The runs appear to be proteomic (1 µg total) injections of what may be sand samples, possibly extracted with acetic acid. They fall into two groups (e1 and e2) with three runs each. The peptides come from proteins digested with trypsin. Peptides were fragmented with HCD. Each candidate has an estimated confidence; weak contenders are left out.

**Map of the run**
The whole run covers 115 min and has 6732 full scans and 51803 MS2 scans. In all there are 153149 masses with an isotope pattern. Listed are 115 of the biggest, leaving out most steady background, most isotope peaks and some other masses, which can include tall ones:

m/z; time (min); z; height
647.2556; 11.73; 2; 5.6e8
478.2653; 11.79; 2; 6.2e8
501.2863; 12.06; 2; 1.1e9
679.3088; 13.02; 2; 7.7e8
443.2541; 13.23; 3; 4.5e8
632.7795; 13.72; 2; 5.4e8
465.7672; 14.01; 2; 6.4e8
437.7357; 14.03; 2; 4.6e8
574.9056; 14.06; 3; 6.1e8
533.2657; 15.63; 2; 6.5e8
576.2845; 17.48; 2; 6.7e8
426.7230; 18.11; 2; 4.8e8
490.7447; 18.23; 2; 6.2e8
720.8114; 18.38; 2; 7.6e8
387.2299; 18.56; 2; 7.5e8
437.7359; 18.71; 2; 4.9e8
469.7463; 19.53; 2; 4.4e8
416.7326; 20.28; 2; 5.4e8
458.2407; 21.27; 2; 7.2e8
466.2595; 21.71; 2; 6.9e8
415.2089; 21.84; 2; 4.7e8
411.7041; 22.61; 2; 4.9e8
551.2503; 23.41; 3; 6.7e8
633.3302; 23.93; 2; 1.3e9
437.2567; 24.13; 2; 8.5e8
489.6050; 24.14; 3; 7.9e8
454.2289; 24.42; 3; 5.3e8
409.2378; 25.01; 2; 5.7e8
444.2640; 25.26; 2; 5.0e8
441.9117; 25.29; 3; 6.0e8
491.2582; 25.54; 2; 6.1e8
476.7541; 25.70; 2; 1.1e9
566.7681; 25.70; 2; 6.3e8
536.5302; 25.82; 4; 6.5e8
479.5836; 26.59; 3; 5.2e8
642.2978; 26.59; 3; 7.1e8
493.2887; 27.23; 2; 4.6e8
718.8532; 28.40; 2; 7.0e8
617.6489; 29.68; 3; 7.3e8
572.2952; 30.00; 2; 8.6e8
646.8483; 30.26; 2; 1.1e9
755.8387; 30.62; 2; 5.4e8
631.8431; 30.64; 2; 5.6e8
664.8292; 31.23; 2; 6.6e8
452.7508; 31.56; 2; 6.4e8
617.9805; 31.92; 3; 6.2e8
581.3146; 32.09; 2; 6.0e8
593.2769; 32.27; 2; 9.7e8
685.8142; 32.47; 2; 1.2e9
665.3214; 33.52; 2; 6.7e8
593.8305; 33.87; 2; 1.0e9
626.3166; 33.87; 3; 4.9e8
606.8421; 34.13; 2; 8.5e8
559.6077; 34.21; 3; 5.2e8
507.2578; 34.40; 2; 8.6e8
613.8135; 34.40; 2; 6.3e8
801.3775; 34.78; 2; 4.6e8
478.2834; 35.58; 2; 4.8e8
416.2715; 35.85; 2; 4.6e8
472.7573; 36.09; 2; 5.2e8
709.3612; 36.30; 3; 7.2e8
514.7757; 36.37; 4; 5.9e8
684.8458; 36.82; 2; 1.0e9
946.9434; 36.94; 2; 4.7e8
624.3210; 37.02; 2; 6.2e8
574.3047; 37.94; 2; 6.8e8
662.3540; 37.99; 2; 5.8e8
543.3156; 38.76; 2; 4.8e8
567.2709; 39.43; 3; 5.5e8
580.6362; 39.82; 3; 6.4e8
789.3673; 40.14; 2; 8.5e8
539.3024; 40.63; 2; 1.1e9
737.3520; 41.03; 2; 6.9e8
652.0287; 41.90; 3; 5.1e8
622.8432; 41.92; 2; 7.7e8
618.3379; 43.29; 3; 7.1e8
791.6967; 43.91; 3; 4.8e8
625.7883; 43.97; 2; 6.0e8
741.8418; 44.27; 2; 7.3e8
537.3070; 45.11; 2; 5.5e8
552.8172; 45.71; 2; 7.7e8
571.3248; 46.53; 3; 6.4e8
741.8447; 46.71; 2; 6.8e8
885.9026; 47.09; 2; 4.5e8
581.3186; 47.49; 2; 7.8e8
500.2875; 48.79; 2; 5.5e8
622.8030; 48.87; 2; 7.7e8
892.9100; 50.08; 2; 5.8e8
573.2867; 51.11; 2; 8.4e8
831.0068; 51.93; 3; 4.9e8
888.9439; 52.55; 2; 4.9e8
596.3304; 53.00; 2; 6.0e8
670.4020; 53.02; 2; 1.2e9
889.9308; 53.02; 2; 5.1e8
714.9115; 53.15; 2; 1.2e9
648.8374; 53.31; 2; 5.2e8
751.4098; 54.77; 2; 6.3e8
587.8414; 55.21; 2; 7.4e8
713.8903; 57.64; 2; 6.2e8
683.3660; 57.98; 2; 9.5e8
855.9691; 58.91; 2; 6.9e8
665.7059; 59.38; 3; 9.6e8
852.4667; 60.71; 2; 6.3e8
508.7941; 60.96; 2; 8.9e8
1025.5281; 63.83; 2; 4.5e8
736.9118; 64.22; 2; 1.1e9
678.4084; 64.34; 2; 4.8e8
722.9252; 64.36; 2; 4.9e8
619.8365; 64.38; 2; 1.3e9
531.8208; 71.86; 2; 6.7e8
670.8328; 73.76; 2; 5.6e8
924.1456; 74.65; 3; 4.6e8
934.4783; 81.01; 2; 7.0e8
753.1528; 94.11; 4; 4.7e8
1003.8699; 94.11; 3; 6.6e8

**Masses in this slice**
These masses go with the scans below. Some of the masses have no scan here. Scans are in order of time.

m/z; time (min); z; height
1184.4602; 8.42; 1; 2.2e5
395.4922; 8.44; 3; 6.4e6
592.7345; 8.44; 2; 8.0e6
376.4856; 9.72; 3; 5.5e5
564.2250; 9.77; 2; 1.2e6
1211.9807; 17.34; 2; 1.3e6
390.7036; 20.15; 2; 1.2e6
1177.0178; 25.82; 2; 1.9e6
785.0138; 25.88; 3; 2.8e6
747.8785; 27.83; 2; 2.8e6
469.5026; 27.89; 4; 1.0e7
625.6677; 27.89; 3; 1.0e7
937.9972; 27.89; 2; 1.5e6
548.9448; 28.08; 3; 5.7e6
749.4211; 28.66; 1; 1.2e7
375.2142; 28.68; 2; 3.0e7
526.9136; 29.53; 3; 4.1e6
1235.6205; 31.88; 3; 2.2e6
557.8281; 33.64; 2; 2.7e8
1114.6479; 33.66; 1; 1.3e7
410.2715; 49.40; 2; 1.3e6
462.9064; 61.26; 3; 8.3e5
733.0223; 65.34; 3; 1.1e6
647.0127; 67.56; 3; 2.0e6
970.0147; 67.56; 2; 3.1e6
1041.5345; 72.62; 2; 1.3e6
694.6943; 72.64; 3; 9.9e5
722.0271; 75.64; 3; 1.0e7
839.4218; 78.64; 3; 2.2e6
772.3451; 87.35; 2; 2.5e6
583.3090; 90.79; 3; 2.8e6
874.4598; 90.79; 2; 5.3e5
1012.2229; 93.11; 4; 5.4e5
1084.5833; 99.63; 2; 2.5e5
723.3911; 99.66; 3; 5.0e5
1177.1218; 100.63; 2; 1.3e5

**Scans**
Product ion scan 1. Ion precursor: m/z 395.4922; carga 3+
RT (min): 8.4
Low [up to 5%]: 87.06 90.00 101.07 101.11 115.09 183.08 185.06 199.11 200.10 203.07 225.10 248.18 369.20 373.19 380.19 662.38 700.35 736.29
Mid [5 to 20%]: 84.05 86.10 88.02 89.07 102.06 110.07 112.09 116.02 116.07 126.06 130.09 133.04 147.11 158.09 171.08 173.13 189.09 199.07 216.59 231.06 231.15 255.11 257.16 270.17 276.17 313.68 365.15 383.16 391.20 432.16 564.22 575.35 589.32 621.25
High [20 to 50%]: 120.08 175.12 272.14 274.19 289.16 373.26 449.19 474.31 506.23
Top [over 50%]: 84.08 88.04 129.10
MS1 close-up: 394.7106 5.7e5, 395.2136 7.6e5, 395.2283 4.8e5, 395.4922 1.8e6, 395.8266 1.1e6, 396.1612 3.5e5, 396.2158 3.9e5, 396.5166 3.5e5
Match: KFDDDDC[Carbamidomethyl]NR
ID confidence: 0.99
Ion assignments:
* 84.08 = imm(K-NH3)
* 87.06 = imm(N)
* 88.04 = imm(D)
* 101.11 = a1
* 112.09 = imm(R-NH3)
* 120.08 = imm(F)
* 133.04 = imm(C(cam))
* 158.09 = y1-NH3
* 175.12 = y1
* 216.59 = y3-NH3++
* 225.10 = y3++
* 248.18 = a2
* 272.14 = y2-NH3
* 276.17 = b2
* 289.16 = y2
* 373.19 = b3-H2O
* 391.20 = b3
* 432.16 = y3-NH3
* 449.19 = y3
* 506.23 = b4
* 564.22 = y4
* 621.25 = b5
* 736.29 = b6
Looks chimeric with: ESTTVVR [z=2] - y2 274.19, y3 373.26, y4 474.31, y5 575.35, y6 662.38

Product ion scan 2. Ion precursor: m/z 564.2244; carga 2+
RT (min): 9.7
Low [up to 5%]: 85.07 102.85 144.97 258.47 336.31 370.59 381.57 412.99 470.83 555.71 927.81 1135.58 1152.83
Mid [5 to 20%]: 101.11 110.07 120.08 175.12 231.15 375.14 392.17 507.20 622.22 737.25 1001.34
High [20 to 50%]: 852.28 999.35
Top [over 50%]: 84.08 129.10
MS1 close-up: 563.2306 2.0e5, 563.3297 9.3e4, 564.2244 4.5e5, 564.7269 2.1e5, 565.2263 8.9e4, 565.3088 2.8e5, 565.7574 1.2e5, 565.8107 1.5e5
Relative to scan 1, the neutral mass is about 57.02 Da lighter. Shared peaks include scan 1's y1. Shifted by that mass: scan 1's y3 to 392.17, y4 to 507.20.
Match: KFDDDDCNR
ID confidence: 0.99
Ion assignments:
* 84.08 = imm(K-NH3)
* 101.11 = a1
* 120.08 = imm(F)
* 175.12 = y1
* 375.14 = y3-NH3
* 392.17 = y3
* 507.20 = y4
* 555.71 = prec-NH3++
* 622.22 = y5
* 737.25 = y6
* 852.28 = y7
* 999.35 = y8

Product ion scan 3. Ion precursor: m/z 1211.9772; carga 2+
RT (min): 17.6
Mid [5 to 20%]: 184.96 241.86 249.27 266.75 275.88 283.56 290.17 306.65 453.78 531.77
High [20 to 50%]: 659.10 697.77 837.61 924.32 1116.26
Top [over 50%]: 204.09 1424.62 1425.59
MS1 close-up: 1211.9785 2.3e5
Match: C[Carbamidomethyl]DPATGVC[Carbamidomethyl]HC[Carbamidomethyl]EPGWWSSTC[Carbamidomethyl]R
ID confidence: 0.40
Ion assignments:
* 1425.59 = y11

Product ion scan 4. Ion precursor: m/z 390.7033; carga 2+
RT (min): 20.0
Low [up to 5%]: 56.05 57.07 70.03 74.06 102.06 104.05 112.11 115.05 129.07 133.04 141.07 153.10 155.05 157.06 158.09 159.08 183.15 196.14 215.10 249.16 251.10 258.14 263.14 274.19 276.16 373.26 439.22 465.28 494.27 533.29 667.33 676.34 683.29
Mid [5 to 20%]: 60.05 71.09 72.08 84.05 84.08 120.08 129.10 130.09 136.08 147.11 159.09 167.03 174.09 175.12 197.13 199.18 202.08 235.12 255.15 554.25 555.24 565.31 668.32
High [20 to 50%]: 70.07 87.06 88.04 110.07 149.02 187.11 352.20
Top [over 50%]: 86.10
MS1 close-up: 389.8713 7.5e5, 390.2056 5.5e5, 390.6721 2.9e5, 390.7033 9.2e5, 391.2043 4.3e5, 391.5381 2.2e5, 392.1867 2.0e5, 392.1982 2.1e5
Match: NSNLPHV
ID confidence: 0.95
Ion assignments:
* 60.05 = imm(S)
* 70.07 = imm(P)
* 72.08 = imm(V)
* 86.10 = imm(L/I)
* 87.06 = a1
* 110.07 = imm(H)
* 174.09 = a2
* 202.08 = b2
* 255.15 = y2
* 352.20 = y3
* 465.28 = y4

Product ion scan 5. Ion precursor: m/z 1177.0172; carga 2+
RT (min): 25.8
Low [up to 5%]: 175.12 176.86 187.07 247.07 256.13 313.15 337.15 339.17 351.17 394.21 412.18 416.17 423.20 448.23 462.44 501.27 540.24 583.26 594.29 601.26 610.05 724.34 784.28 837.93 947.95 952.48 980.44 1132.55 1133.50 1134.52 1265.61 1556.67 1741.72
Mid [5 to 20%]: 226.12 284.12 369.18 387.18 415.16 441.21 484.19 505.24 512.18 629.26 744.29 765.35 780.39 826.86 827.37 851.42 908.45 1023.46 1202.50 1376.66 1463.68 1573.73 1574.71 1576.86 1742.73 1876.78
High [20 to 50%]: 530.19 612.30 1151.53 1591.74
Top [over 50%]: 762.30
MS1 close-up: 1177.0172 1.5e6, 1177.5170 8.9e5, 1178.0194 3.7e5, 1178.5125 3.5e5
Match: KEEPQPAAGDQPQSQPGEMDVD
ID confidence: 0.90
Ion assignments:
* 187.07 = internal GE
* 226.12 = internal PQ
* 247.07 = internal MD
* 284.12 = internal PGE
* 313.15 = internal PQS
* 369.18 = b3-H2O
* 387.18 = b3
* 394.21 = internal PQPA
* 412.18 = internal QPGE
* 415.16 = internal PGEM
* 441.21 = internal QPQS
* 530.19 = internal PGEMD
* 540.24 = internal PAAGDQ
* 594.29 = b5-H2O
* 612.30 = b5
* 629.26 = internal PGEMDV
* 744.29 = y7-H2O
* 762.30 = y7
* 780.39 = b7
* 851.42 = b8
* 908.45 = b9
* 1023.46 = b10
* 1134.52 = b11-NH3
* 1151.53 = b11
* 1202.50 = y11
* 1376.66 = b13
* 1463.68 = b14
* 1573.73 = b15-H2O
* 1574.71 = b15-NH3
* 1591.74 = b15
* 1741.72 = y17
* 1742.73 = y17 isotope

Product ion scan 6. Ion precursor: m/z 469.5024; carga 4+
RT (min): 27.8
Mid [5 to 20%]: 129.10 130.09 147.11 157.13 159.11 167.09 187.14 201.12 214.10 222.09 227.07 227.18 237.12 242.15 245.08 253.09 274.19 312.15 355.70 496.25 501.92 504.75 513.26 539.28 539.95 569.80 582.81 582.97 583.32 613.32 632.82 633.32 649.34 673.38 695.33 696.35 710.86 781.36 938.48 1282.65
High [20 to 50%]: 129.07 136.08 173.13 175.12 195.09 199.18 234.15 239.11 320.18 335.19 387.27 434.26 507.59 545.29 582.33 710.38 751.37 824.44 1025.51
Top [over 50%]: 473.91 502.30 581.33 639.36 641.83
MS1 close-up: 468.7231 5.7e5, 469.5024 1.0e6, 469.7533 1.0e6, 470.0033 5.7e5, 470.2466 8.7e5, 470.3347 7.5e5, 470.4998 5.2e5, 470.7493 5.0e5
Match: GAILTHGSLSNNAHDIVR
ID confidence: 0.99
Ion assignments:
* 129.07 = b2
* 167.09 = internal HG-CO
* 173.13 = internal SL-CO
* 175.12 = y1
* 195.09 = internal HG
* 199.18 = internal IL-CO
* 201.12 = internal SL
* 227.18 = internal IL
* 239.11 = internal TH
* 242.15 = b3
* 253.09 = internal HD
* 274.19 = y2
* 320.18 = y5++
* 355.70 = y6++
* 387.27 = y3
* 473.91 = y13+++
* 502.30 = y4
* 504.75 = y9-NH3++
* 507.59 = y14+++
* 513.26 = y9++
* 545.29 = y15+++
* 569.80 = y10++
* 613.32 = y11++
* 632.82 = y12-H2O++
* 633.32 = y12-NH3++
* 639.36 = y5
* 641.83 = y12++
* 824.44 = y7
* 938.48 = y8
* 1025.51 = y9
* 1282.65 = y12

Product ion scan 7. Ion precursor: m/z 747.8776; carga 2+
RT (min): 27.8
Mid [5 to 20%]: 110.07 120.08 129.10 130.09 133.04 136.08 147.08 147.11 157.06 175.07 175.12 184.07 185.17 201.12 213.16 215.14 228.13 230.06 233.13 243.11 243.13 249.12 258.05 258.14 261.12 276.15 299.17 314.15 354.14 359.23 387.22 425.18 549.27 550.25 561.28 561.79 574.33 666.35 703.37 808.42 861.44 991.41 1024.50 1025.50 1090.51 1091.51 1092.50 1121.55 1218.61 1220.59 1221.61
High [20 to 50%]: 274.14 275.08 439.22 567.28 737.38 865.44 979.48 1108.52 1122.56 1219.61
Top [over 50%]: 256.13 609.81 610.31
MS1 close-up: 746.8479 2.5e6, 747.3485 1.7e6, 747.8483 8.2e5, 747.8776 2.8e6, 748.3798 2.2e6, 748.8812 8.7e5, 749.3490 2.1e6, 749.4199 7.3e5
Match: SSVIENGAAVQYEK
ID confidence: 0.99
Ion assignments:
* 129.10 = y1-H2O
* 130.09 = y1-NH3
* 136.08 = imm(Y)
* 147.08 = a2
* 147.11 = y1
* 157.06 = b2-H2O
* 175.07 = b2
* 185.17 = internal VI-CO
* 213.16 = internal VI
* 215.14 = internal IE-CO
* 228.13 = internal VQ
* 243.11 = internal NGA
* 243.13 = internal IE
* 256.13 = b3-H2O
* 258.14 = y2-H2O
* 274.14 = b3
* 276.15 = y2
* 299.17 = internal AVQ
* 314.15 = internal NGAA
* 359.23 = a4
* 387.22 = b4
* 439.22 = y3
* 549.27 = y4-H2O
* 550.25 = y4-NH3
* 567.28 = y4
* 666.35 = y5
* 737.38 = y6
* 808.42 = y7
* 865.44 = y8
* 979.48 = y9
* 1090.51 = y10-H2O
* 1091.51 = y10-NH3
* 1108.52 = y10
* 1221.61 = y11
Looks chimeric with: C[Carbamidomethyl]NPPYSAEAGISAR [z=2] - y1 175.12, b2 275.08, y6 574.33, y7 703.37, y9 861.44, y10 1024.50, y11 1121.55, y12 1218.61

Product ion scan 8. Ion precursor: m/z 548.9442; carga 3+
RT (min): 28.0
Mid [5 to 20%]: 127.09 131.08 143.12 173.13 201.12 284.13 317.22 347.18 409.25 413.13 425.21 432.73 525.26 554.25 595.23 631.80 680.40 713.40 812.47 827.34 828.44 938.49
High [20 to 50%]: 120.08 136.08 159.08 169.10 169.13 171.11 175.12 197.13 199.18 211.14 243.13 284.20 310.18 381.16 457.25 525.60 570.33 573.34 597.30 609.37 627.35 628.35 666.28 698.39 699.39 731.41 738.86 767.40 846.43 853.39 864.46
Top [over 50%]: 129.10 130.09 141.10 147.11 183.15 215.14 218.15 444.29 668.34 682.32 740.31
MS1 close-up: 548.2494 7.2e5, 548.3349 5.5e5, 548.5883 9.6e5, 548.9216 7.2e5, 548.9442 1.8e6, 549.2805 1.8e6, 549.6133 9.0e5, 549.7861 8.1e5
Match: unidentified

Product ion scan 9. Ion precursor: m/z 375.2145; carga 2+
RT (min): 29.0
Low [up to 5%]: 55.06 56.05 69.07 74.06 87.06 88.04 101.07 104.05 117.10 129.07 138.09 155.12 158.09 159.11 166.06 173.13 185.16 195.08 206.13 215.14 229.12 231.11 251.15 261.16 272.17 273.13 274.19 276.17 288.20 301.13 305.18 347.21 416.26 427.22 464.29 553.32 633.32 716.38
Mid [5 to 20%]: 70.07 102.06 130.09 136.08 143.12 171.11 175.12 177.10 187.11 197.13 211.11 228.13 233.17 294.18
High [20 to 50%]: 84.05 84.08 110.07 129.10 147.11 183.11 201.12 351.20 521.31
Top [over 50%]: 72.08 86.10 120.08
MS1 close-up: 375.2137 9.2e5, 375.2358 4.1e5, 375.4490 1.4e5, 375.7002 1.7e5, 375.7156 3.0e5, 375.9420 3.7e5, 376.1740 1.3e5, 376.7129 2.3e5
Match: EVGLGFK
ID confidence: 0.99
Ion assignments:
* 72.08 = imm(V)
* 84.05 = imm(E-H2O)
* 84.08 = imm(K-NH3)
* 86.10 = imm(L/I)
* 102.06 = a1
* 120.08 = imm(F)
* 129.10 = y1-H2O
* 130.09 = y1-NH3
* 143.12 = internal GL-CO
* 147.11 = y1
* 171.11 = internal GL
* 201.12 = a2
* 211.11 = b2-H2O
* 228.13 = internal GLG
* 229.12 = b2
* 261.16 = y5++
* 276.17 = y2-H2O
* 294.18 = y2
* 351.20 = y3
* 464.29 = y4
* 521.31 = y5

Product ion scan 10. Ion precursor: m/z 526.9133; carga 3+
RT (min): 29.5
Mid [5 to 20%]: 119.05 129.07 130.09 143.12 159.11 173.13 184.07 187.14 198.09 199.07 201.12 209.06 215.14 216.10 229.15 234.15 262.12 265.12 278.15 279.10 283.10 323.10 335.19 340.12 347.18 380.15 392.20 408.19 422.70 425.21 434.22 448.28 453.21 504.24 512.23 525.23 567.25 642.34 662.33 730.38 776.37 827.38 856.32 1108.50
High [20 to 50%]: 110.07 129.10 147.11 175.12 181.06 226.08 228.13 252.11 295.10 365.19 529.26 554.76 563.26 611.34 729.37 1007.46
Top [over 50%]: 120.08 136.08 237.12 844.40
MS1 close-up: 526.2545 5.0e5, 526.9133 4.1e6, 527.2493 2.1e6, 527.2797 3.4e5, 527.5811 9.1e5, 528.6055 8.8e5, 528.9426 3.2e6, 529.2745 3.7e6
Match: ENGGLTYDSIHNMK
ID confidence: 0.99
Ion assignments:
* 110.07 = imm(H)
* 129.10 = y1-H2O
* 130.09 = y1-NH3
* 136.08 = imm(Y)
* 147.11 = y1
* 173.13 = internal SI-CO
* 187.14 = internal LT-CO
* 201.12 = internal SI
* 215.14 = internal LT
* 216.10 = a2
* 226.08 = b2-H2O
* 228.13 = internal GGL
* 237.12 = internal TY-CO
* 252.11 = internal HN
* 265.12 = internal TY
* 278.15 = y2
* 279.10 = internal YD
* 283.10 = b3-H2O
* 340.12 = b4-H2O
* 365.19 = y6++
* 380.15 = internal TYD
* 392.20 = y3
* 422.70 = y7++
* 453.21 = b5-H2O
* 504.24 = y8++
* 512.23 = y4-NH3
* 529.26 = y4
* 554.76 = y9++
* 642.34 = y5
* 729.37 = y6
* 827.38 = y7-NH3
* 844.40 = y7
* 1007.46 = y8

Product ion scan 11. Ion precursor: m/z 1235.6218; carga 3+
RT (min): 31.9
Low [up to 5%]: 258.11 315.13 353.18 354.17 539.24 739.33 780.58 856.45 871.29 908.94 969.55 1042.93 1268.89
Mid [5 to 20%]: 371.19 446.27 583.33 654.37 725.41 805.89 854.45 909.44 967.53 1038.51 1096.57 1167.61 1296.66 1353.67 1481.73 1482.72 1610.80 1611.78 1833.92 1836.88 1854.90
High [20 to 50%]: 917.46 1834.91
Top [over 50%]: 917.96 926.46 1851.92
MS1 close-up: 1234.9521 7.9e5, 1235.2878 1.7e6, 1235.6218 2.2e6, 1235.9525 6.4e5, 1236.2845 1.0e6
Match: unidentified

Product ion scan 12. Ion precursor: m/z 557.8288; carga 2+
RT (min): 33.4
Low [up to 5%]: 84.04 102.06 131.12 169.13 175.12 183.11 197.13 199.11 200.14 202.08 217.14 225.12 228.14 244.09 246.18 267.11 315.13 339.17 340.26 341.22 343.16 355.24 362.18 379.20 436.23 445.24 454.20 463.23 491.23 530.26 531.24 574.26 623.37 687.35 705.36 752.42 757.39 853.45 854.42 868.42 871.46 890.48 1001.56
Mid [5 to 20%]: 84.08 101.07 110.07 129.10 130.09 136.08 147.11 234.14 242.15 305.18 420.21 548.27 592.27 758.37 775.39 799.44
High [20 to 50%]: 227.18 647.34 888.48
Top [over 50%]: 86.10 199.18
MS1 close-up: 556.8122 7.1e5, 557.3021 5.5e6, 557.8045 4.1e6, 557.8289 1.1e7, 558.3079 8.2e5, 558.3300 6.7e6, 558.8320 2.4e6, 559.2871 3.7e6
Match: LLLQVQDASK
ID confidence: 0.99
Ion assignments:
* 84.04 = imm(Q-NH3)
* 84.08 = imm(K-NH3)
* 86.10 = imm(L/I)
* 101.07 = imm(Q)
* 129.10 = y1-H2O
* 130.09 = y1-NH3
* 147.11 = y1
* 199.18 = a2
* 200.14 = internal QV-CO
* 227.18 = b2
* 228.14 = internal QV
* 234.14 = y2
* 242.15 = internal LQ
* 244.09 = internal QD
* 305.18 = y3
* 315.13 = internal QDA
* 340.26 = b3
* 341.22 = internal LQV
* 343.16 = internal VQD
* 355.24 = internal LLQ
* 379.20 = y7-H2O++
* 420.21 = y4
* 436.23 = y8-NH3++
* 530.26 = y5-H2O
* 531.24 = y5-NH3
* 548.27 = y5
* 647.34 = y6
* 757.39 = y7-H2O
* 758.37 = y7-NH3
* 775.39 = y7
* 871.46 = y8-NH3
* 888.48 = y8
* 1001.56 = y9

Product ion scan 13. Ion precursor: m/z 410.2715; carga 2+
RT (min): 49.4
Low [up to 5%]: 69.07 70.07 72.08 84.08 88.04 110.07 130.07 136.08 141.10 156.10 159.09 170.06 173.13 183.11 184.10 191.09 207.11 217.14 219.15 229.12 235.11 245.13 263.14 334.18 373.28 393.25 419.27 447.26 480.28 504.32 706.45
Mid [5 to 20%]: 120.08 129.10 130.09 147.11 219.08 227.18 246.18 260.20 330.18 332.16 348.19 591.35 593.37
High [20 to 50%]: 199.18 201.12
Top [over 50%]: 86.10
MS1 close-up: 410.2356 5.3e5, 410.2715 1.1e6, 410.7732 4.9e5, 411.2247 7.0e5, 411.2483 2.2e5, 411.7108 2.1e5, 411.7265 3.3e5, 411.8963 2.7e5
Match: LILSFVK
ID confidence: 0.75
Alternative assignments: IILSFVK (0.20)
The I/L forms fit the peaks equally well.
Ion assignments under the best match:
* 72.08 = imm(V)
* 84.08 = imm(K-NH3)
* 86.10 = imm(L/I)
* 120.08 = imm(F)
* 129.10 = y1-H2O
* 130.09 = y1-NH3
* 147.11 = y1
* 173.13 = internal LS-CO
* 183.11 = internal LS-H2O
* 199.18 = a2
* 201.12 = internal LS
* 207.11 = internal SF-CO
* 227.18 = b2
* 235.11 = internal SF
* 246.18 = y2
* 330.18 = internal LSF-H2O
* 334.18 = internal SFV
* 348.19 = internal LSF
* 393.25 = y3
* 447.26 = internal LSFV
* 480.28 = y4
* 593.37 = y5
* 706.45 = y6

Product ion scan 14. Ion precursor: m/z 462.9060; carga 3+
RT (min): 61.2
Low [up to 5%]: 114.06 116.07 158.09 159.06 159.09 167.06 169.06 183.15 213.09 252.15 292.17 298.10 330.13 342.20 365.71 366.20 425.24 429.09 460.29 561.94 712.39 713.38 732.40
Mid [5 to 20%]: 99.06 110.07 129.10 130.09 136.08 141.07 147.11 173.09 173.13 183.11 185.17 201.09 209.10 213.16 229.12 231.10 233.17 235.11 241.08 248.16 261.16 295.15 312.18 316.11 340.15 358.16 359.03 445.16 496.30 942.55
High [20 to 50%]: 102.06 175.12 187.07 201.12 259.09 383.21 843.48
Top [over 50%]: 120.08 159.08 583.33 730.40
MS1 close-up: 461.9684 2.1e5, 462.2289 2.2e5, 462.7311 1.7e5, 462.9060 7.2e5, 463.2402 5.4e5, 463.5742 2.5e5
Match: DAEEVIFSLAHR
ID confidence: 0.99
Ion assignments:
* 102.06 = imm(E)
* 110.07 = imm(H)
* 120.08 = imm(F)
* 158.09 = y1-NH3
* 159.08 = a2
* 169.06 = b2-H2O
* 173.09 = internal AE-CO
* 173.13 = internal SL-CO
* 175.12 = y1
* 183.11 = internal SL-H2O
* 185.17 = internal VI-CO
* 187.07 = b2
* 201.09 = internal AE
* 201.12 = internal SL
* 209.10 = internal AH
* 213.16 = internal VI
* 229.12 = internal EV
* 231.10 = internal EE-CO
* 233.17 = internal IF-CO
* 235.11 = internal FS
* 241.08 = internal EE-H2O
* 259.09 = internal EE
* 261.16 = internal IF
* 292.17 = y5++
* 295.15 = y2-NH3
* 298.10 = b3-H2O
* 312.18 = y2
* 316.11 = b3
* 330.13 = internal AEE
* 340.15 = internal EEV-H2O
* 342.20 = internal EVI
* 358.16 = internal EEV
* 365.71 = y6++
* 383.21 = y3
* 445.16 = b4
* 496.30 = y4
* 583.33 = y5
* 712.39 = y6-H2O
* 713.38 = y6-NH3
* 730.40 = y6
* 843.48 = y7
* 942.55 = y8

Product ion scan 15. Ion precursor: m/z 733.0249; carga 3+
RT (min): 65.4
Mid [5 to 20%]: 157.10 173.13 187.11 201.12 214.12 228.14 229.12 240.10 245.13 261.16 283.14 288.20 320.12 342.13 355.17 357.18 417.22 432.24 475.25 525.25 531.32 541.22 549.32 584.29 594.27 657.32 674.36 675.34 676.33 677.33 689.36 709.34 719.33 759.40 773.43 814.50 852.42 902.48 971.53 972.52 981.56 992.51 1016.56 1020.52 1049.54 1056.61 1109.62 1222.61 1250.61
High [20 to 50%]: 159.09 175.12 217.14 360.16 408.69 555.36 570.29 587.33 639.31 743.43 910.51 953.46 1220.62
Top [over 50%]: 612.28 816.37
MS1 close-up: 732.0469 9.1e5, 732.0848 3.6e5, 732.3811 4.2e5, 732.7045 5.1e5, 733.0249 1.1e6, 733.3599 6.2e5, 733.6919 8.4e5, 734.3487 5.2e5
Match: SPPC[Carbamidomethyl]GIPPFLDSLPEDAQEK
ID confidence: 0.90
Ion assignments:
* 157.10 = a2
* 342.13 = internal PED
* 360.16 = y6++
* 408.69 = y7++
* 475.25 = y4
* 525.25 = internal PPC[Carbamidomethyl]GI
* 541.22 = internal PEDAQ
* 570.29 = internal PPFLD
* 584.29 = a6
* 594.27 = b6-H2O
* 612.28 = b6
* 639.31 = y17+++
* 657.32 = internal PPFLDS
* 709.34 = b7
* 719.33 = y6
* 816.37 = y7
* 953.46 = b9
* 1250.61 = b12-H2O
Looks chimeric with: FGDFKPGQTMLDIGVGIGGGAR [z=3] - y1 175.12, b3 320.12, y5 417.22, y7 587.33, y11 971.53

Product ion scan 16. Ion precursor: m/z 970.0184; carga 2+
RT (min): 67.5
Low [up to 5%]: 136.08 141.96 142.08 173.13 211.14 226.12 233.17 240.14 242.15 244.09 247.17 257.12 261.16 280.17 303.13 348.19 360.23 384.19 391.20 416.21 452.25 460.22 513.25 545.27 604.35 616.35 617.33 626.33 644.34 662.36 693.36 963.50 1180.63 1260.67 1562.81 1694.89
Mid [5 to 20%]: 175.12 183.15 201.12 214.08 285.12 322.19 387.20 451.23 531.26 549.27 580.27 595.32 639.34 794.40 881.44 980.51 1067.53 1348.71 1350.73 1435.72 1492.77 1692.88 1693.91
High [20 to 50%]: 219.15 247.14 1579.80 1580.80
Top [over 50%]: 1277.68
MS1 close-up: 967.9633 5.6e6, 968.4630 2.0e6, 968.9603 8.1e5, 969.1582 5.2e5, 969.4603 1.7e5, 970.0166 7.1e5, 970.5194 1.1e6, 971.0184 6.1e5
Match: VFISGSAPLSVSTIEEFR
ID confidence: 0.99
Ion assignments:
* 173.13 = internal IS-CO
* 175.12 = y1
* 183.15 = internal PL-CO
* 201.12 = internal IS
* 211.14 = internal PL
* 219.15 = a2
* 233.17 = internal FI-CO
* 247.14 = b2
* 261.16 = internal FI
* 303.13 = internal SGSA
* 322.19 = y2
* 348.19 = internal FIS
* 360.23 = b3
* 451.23 = y3
* 580.27 = y4
* 639.34 = y11++
* 644.34 = b7-H2O
* 662.36 = b7
* 693.36 = y5
* 794.40 = y6
* 881.44 = y7
* 980.51 = y8
* 1067.53 = y9
* 1180.63 = y10
* 1260.67 = y11-NH3
* 1277.68 = y11
* 1348.71 = y12
* 1435.72 = y13
* 1492.77 = y14
* 1579.80 = y15
* 1580.80 = y15 isotope
* 1692.88 = y16

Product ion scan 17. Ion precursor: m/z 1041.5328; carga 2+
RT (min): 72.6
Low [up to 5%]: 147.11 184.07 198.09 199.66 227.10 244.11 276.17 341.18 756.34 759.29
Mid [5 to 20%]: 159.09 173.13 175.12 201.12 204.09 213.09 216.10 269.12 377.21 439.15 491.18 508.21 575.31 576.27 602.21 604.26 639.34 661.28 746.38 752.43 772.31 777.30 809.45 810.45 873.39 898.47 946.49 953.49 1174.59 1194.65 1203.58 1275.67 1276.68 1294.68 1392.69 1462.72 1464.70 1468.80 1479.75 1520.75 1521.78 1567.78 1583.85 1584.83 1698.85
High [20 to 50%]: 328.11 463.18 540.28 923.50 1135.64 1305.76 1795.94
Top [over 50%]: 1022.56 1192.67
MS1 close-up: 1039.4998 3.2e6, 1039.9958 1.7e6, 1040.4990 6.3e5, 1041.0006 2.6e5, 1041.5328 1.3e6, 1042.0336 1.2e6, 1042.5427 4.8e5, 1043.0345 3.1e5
Match: ASQPDDYLGIVNGLVYTTR
ID confidence: 0.99
Ion assignments:
* 175.12 = y1
* 198.09 = internal SQ-H2O
* 213.09 = internal PD
* 216.10 = internal SQ
* 269.12 = b3-H2O
* 276.17 = y2
* 328.11 = internal PDD
* 377.21 = y3
* 491.18 = internal PDDY
* 540.28 = y4
* 604.26 = internal PDDYL
* 639.34 = y5
* 661.28 = internal PDDYLG
* 752.43 = y6
* 759.29 = b7-H2O
* 777.30 = b7
* 809.45 = y7
* 898.47 = y16++
* 923.50 = y8
* 953.49 = y17-H2O++
* 1022.56 = y9
* 1135.64 = y10
* 1192.67 = y11
* 1305.76 = y12
* 1468.80 = y13
* 1583.85 = y14
* 1698.85 = y15
* 1795.94 = y16

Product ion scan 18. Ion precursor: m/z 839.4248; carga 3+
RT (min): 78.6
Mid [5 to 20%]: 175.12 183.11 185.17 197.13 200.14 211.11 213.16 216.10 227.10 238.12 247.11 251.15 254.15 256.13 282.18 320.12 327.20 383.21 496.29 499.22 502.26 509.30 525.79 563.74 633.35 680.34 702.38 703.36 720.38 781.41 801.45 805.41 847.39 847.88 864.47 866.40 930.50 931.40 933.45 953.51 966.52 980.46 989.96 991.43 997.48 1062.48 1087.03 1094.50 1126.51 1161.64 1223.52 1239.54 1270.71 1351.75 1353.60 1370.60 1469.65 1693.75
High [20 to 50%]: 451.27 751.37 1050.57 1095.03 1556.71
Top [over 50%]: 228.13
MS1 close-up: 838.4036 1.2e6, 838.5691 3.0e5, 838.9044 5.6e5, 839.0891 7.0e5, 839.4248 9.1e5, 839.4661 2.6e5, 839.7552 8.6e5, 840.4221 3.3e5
Match: LNVPVWLHSVFENNDANDYLR picked at isotope +1
ID confidence: 0.99
Ion assignments:
* 175.12 = y1
* 197.13 = internal VP
* 200.14 = a2
* 211.11 = b2-NH3
* 228.13 = b2
* 251.15 = internal LH
* 327.20 = b3
* 383.21 = internal PVW
* 451.27 = y3
* 496.29 = internal PVWL
* 633.35 = internal PVWLH
* 680.34 = y5
* 702.38 = b12-H2O++
* 720.38 = internal PVWLHS
* 751.37 = y6
* 847.39 = y14++
* 866.40 = y7
* 980.46 = y8
* 1094.50 = y9
* 1095.03 = y18++
* 1223.52 = y10
* 1353.60 = y11-NH3
* 1370.60 = y11
* 1469.65 = y12
* 1556.71 = y13
* 1693.75 = y14

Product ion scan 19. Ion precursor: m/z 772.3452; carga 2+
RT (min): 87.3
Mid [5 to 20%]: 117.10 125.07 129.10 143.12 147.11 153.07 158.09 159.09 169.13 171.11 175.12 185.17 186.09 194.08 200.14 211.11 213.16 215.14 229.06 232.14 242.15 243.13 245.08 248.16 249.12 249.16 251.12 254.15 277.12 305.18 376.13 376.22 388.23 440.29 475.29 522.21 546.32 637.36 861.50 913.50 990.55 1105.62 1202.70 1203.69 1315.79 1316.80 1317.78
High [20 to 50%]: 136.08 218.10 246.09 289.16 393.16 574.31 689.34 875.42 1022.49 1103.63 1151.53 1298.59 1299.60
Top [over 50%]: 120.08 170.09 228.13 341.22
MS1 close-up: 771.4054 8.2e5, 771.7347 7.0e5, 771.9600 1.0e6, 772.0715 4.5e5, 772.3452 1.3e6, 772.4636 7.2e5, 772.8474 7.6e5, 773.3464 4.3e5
Match: NMFEFWDWVGGR
ID confidence: 0.99
Ion assignments:
* 120.08 = imm(F)
* 158.09 = y1-NH3
* 159.09 = imm(W)
* 175.12 = y1
* 218.10 = a2
* 229.06 = b2-NH3
* 232.14 = y2
* 246.09 = b2
* 249.12 = internal FE-CO
* 277.12 = internal FE
* 289.16 = y3
* 376.13 = b3-NH3
* 388.23 = y4
* 393.16 = b3
* 522.21 = b4
* 574.31 = y5
* 689.34 = y6
* 875.42 = y7
* 1022.49 = y8
* 1151.53 = y9
* 1298.59 = y10
* 1299.60 = y10 isotope
Looks chimeric with: VQLVIETTLAVAGTK [z=2] - y1 147.11, b2 228.13, y2 248.16, y3 305.18, b3 341.22, y4 376.22, b4 440.29, y5 475.29, y6 546.32, y9 861.50, y10 990.55, y11 1103.63, y12 1202.70, y13 1315.79

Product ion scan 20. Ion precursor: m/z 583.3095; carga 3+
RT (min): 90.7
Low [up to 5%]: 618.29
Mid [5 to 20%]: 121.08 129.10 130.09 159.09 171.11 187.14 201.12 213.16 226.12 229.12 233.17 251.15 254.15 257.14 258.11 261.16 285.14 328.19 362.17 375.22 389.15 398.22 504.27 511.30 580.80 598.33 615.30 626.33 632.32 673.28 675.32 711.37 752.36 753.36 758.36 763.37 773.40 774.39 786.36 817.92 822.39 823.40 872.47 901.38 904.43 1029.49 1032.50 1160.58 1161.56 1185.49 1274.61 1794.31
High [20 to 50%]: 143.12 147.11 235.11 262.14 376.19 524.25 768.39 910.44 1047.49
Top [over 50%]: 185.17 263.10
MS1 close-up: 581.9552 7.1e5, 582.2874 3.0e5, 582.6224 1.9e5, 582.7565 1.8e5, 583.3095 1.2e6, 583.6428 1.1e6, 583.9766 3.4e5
Match: LVDFLLHFMQEIDK
ID confidence: 0.99
Ion assignments:
* 129.10 = y1-H2O
* 130.09 = y1-NH3
* 147.11 = y1
* 185.17 = a2
* 213.16 = b2
* 235.11 = internal DF-CO
* 251.15 = internal LH
* 257.14 = internal HF-CO
* 258.11 = internal QE
* 262.14 = y2
* 263.10 = internal DF
* 285.14 = internal HF
* 328.19 = b3
* 362.17 = internal VDF
* 375.22 = y3
* 376.19 = internal DFL
* 398.22 = internal LHF
* 504.27 = y4
* 511.30 = internal FLLH
* 524.25 = y8++
* 580.80 = y9++
* 615.30 = y5-NH3
* 632.32 = y5
* 763.37 = y6
* 768.39 = y12++
* 817.92 = y13++
* 910.44 = y7
* 1029.49 = y8-H2O
* 1047.49 = y8
* 1160.58 = y9
Looks chimeric with: DLHASLDAVFGGNWNK [z=3] - b2 229.12, y2 261.16, y6 675.32, b7 752.36, y7 822.39, b8 823.40

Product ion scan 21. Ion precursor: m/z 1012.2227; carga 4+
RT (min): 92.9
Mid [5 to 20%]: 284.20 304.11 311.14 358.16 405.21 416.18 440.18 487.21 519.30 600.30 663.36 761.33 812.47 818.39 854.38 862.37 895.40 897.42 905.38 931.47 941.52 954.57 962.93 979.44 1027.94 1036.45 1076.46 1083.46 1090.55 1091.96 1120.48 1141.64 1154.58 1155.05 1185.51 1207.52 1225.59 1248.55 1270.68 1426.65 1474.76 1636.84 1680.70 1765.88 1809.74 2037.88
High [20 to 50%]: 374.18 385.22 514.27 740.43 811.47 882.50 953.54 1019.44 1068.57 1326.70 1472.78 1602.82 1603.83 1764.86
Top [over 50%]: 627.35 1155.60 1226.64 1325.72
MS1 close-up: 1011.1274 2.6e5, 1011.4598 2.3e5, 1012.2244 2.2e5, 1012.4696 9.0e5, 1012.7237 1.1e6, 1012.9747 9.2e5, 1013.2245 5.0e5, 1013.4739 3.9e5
Match: MEISDSTTAVRPFDSDDWEVEYFVASDAAAIIEHTK
ID confidence: 0.90
Ion assignments:
* 304.11 = internal DST
* 311.14 = internal YF
* 358.16 = internal EVE
* 374.18 = b3
* 385.22 = y3
* 440.18 = internal EYF
* 514.27 = y4
* 627.35 = y5
* 663.36 = y13++
* 740.43 = y6
* 811.47 = y7
* 882.50 = y8
* 953.54 = y9
* 1068.57 = y10
* 1083.46 = b19-NH3++
* 1091.96 = b19++
* 1155.60 = y11
* 1226.64 = y12
* 1325.72 = y13
* 1472.78 = y14
* 1764.86 = y16

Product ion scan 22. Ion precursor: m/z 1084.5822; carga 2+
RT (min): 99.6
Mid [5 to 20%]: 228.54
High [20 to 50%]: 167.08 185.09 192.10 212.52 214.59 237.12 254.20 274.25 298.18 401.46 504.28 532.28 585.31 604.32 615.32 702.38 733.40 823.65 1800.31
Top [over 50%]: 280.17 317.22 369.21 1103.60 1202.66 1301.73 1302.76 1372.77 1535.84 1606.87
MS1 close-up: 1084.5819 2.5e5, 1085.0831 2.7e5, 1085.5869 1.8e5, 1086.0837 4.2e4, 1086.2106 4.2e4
Match: YTPSLAYAVVQELDSTILGK
ID confidence: 0.90
Ion assignments:
* 167.08 = internal PS-H2O
* 185.09 = internal PS
* 237.12 = a2
* 280.17 = internal PSL-H2O
* 298.18 = internal PSL
* 317.22 = y3
* 369.21 = internal PSLA
* 532.28 = internal PSLAY
* 615.32 = b6-H2O
* 733.40 = y7
* 1103.60 = y10
* 1202.66 = y11
* 1301.73 = y12
* 1372.77 = y13
* 1535.84 = y14
* 1606.87 = y15

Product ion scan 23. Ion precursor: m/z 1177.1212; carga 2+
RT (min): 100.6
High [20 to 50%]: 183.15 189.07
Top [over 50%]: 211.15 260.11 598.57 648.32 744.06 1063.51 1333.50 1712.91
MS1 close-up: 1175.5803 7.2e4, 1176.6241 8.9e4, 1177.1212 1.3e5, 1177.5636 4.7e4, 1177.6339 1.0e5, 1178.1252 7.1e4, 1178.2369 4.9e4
Match: GMAAPLVGVSPLFAVFFGGC[Carbamidomethyl]AVGK picked at isotope +1
ID confidence: 0.60
Ion assignments:
* 183.15 = internal PL-CO
* 189.07 = b2
* 211.15 = internal PL
* 260.11 = b3
* 648.32 = y7
* 1712.91 = y17

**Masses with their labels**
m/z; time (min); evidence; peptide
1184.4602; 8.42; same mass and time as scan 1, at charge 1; KFDDDDC[Carbamidomethyl]NR
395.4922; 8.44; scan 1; KFDDDDC[Carbamidomethyl]NR
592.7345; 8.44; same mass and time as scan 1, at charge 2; KFDDDDC[Carbamidomethyl]NR
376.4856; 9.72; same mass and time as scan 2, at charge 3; KFDDDDCNR
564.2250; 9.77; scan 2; KFDDDDCNR
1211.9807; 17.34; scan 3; C[Carbamidomethyl]DPATGVC[Carbamidomethyl]HC[Carbamidomethyl]EPGWWSSTC[Carbamidomethyl]R (only a guess)
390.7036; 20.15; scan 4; NSNLPHV
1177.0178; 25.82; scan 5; KEEPQPAAGDQPQSQPGEMDVD
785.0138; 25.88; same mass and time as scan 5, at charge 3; KEEPQPAAGDQPQSQPGEMDVD
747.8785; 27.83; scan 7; SSVIENGAAVQYEK
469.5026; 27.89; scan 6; GAILTHGSLSNNAHDIVR
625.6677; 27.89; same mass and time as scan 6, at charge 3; GAILTHGSLSNNAHDIVR
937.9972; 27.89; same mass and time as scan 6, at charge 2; GAILTHGSLSNNAHDIVR
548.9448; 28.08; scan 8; not assigned
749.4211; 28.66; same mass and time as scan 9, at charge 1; EVGLGFK
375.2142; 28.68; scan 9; EVGLGFK
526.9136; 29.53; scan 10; ENGGLTYDSIHNMK
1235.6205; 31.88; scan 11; not assigned
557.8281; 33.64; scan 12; LLLQVQDASK
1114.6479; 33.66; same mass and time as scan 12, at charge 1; LLLQVQDASK
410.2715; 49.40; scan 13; LILSFVK (I or L uncertain)
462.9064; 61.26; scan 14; DAEEVIFSLAHR
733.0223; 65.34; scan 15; SPPC[Carbamidomethyl]GIPPFLDSLPEDAQEK
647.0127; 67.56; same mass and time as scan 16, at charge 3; VFISGSAPLSVSTIEEFR
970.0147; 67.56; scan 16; VFISGSAPLSVSTIEEFR
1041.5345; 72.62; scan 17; ASQPDDYLGIVNGLVYTTR
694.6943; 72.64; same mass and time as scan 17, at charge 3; ASQPDDYLGIVNGLVYTTR
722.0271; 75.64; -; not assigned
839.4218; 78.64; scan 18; LNVPVWLHSVFENNDANDYLR picked at isotope +1
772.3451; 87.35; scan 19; NMFEFWDWVGGR
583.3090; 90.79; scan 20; LVDFLLHFMQEIDK
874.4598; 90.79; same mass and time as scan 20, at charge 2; LVDFLLHFMQEIDK
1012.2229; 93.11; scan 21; MEISDSTTAVRPFDSDDWEVEYFVASDAAAIIEHTK
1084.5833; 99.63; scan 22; YTPSLAYAVVQELDSTILGK
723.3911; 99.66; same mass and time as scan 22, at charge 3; YTPSLAYAVVQELDSTILGK
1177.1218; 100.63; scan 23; GMAAPLVGVSPLFAVFFGGC[Carbamidomethyl]AVGK picked at isotope +1 (uncertain)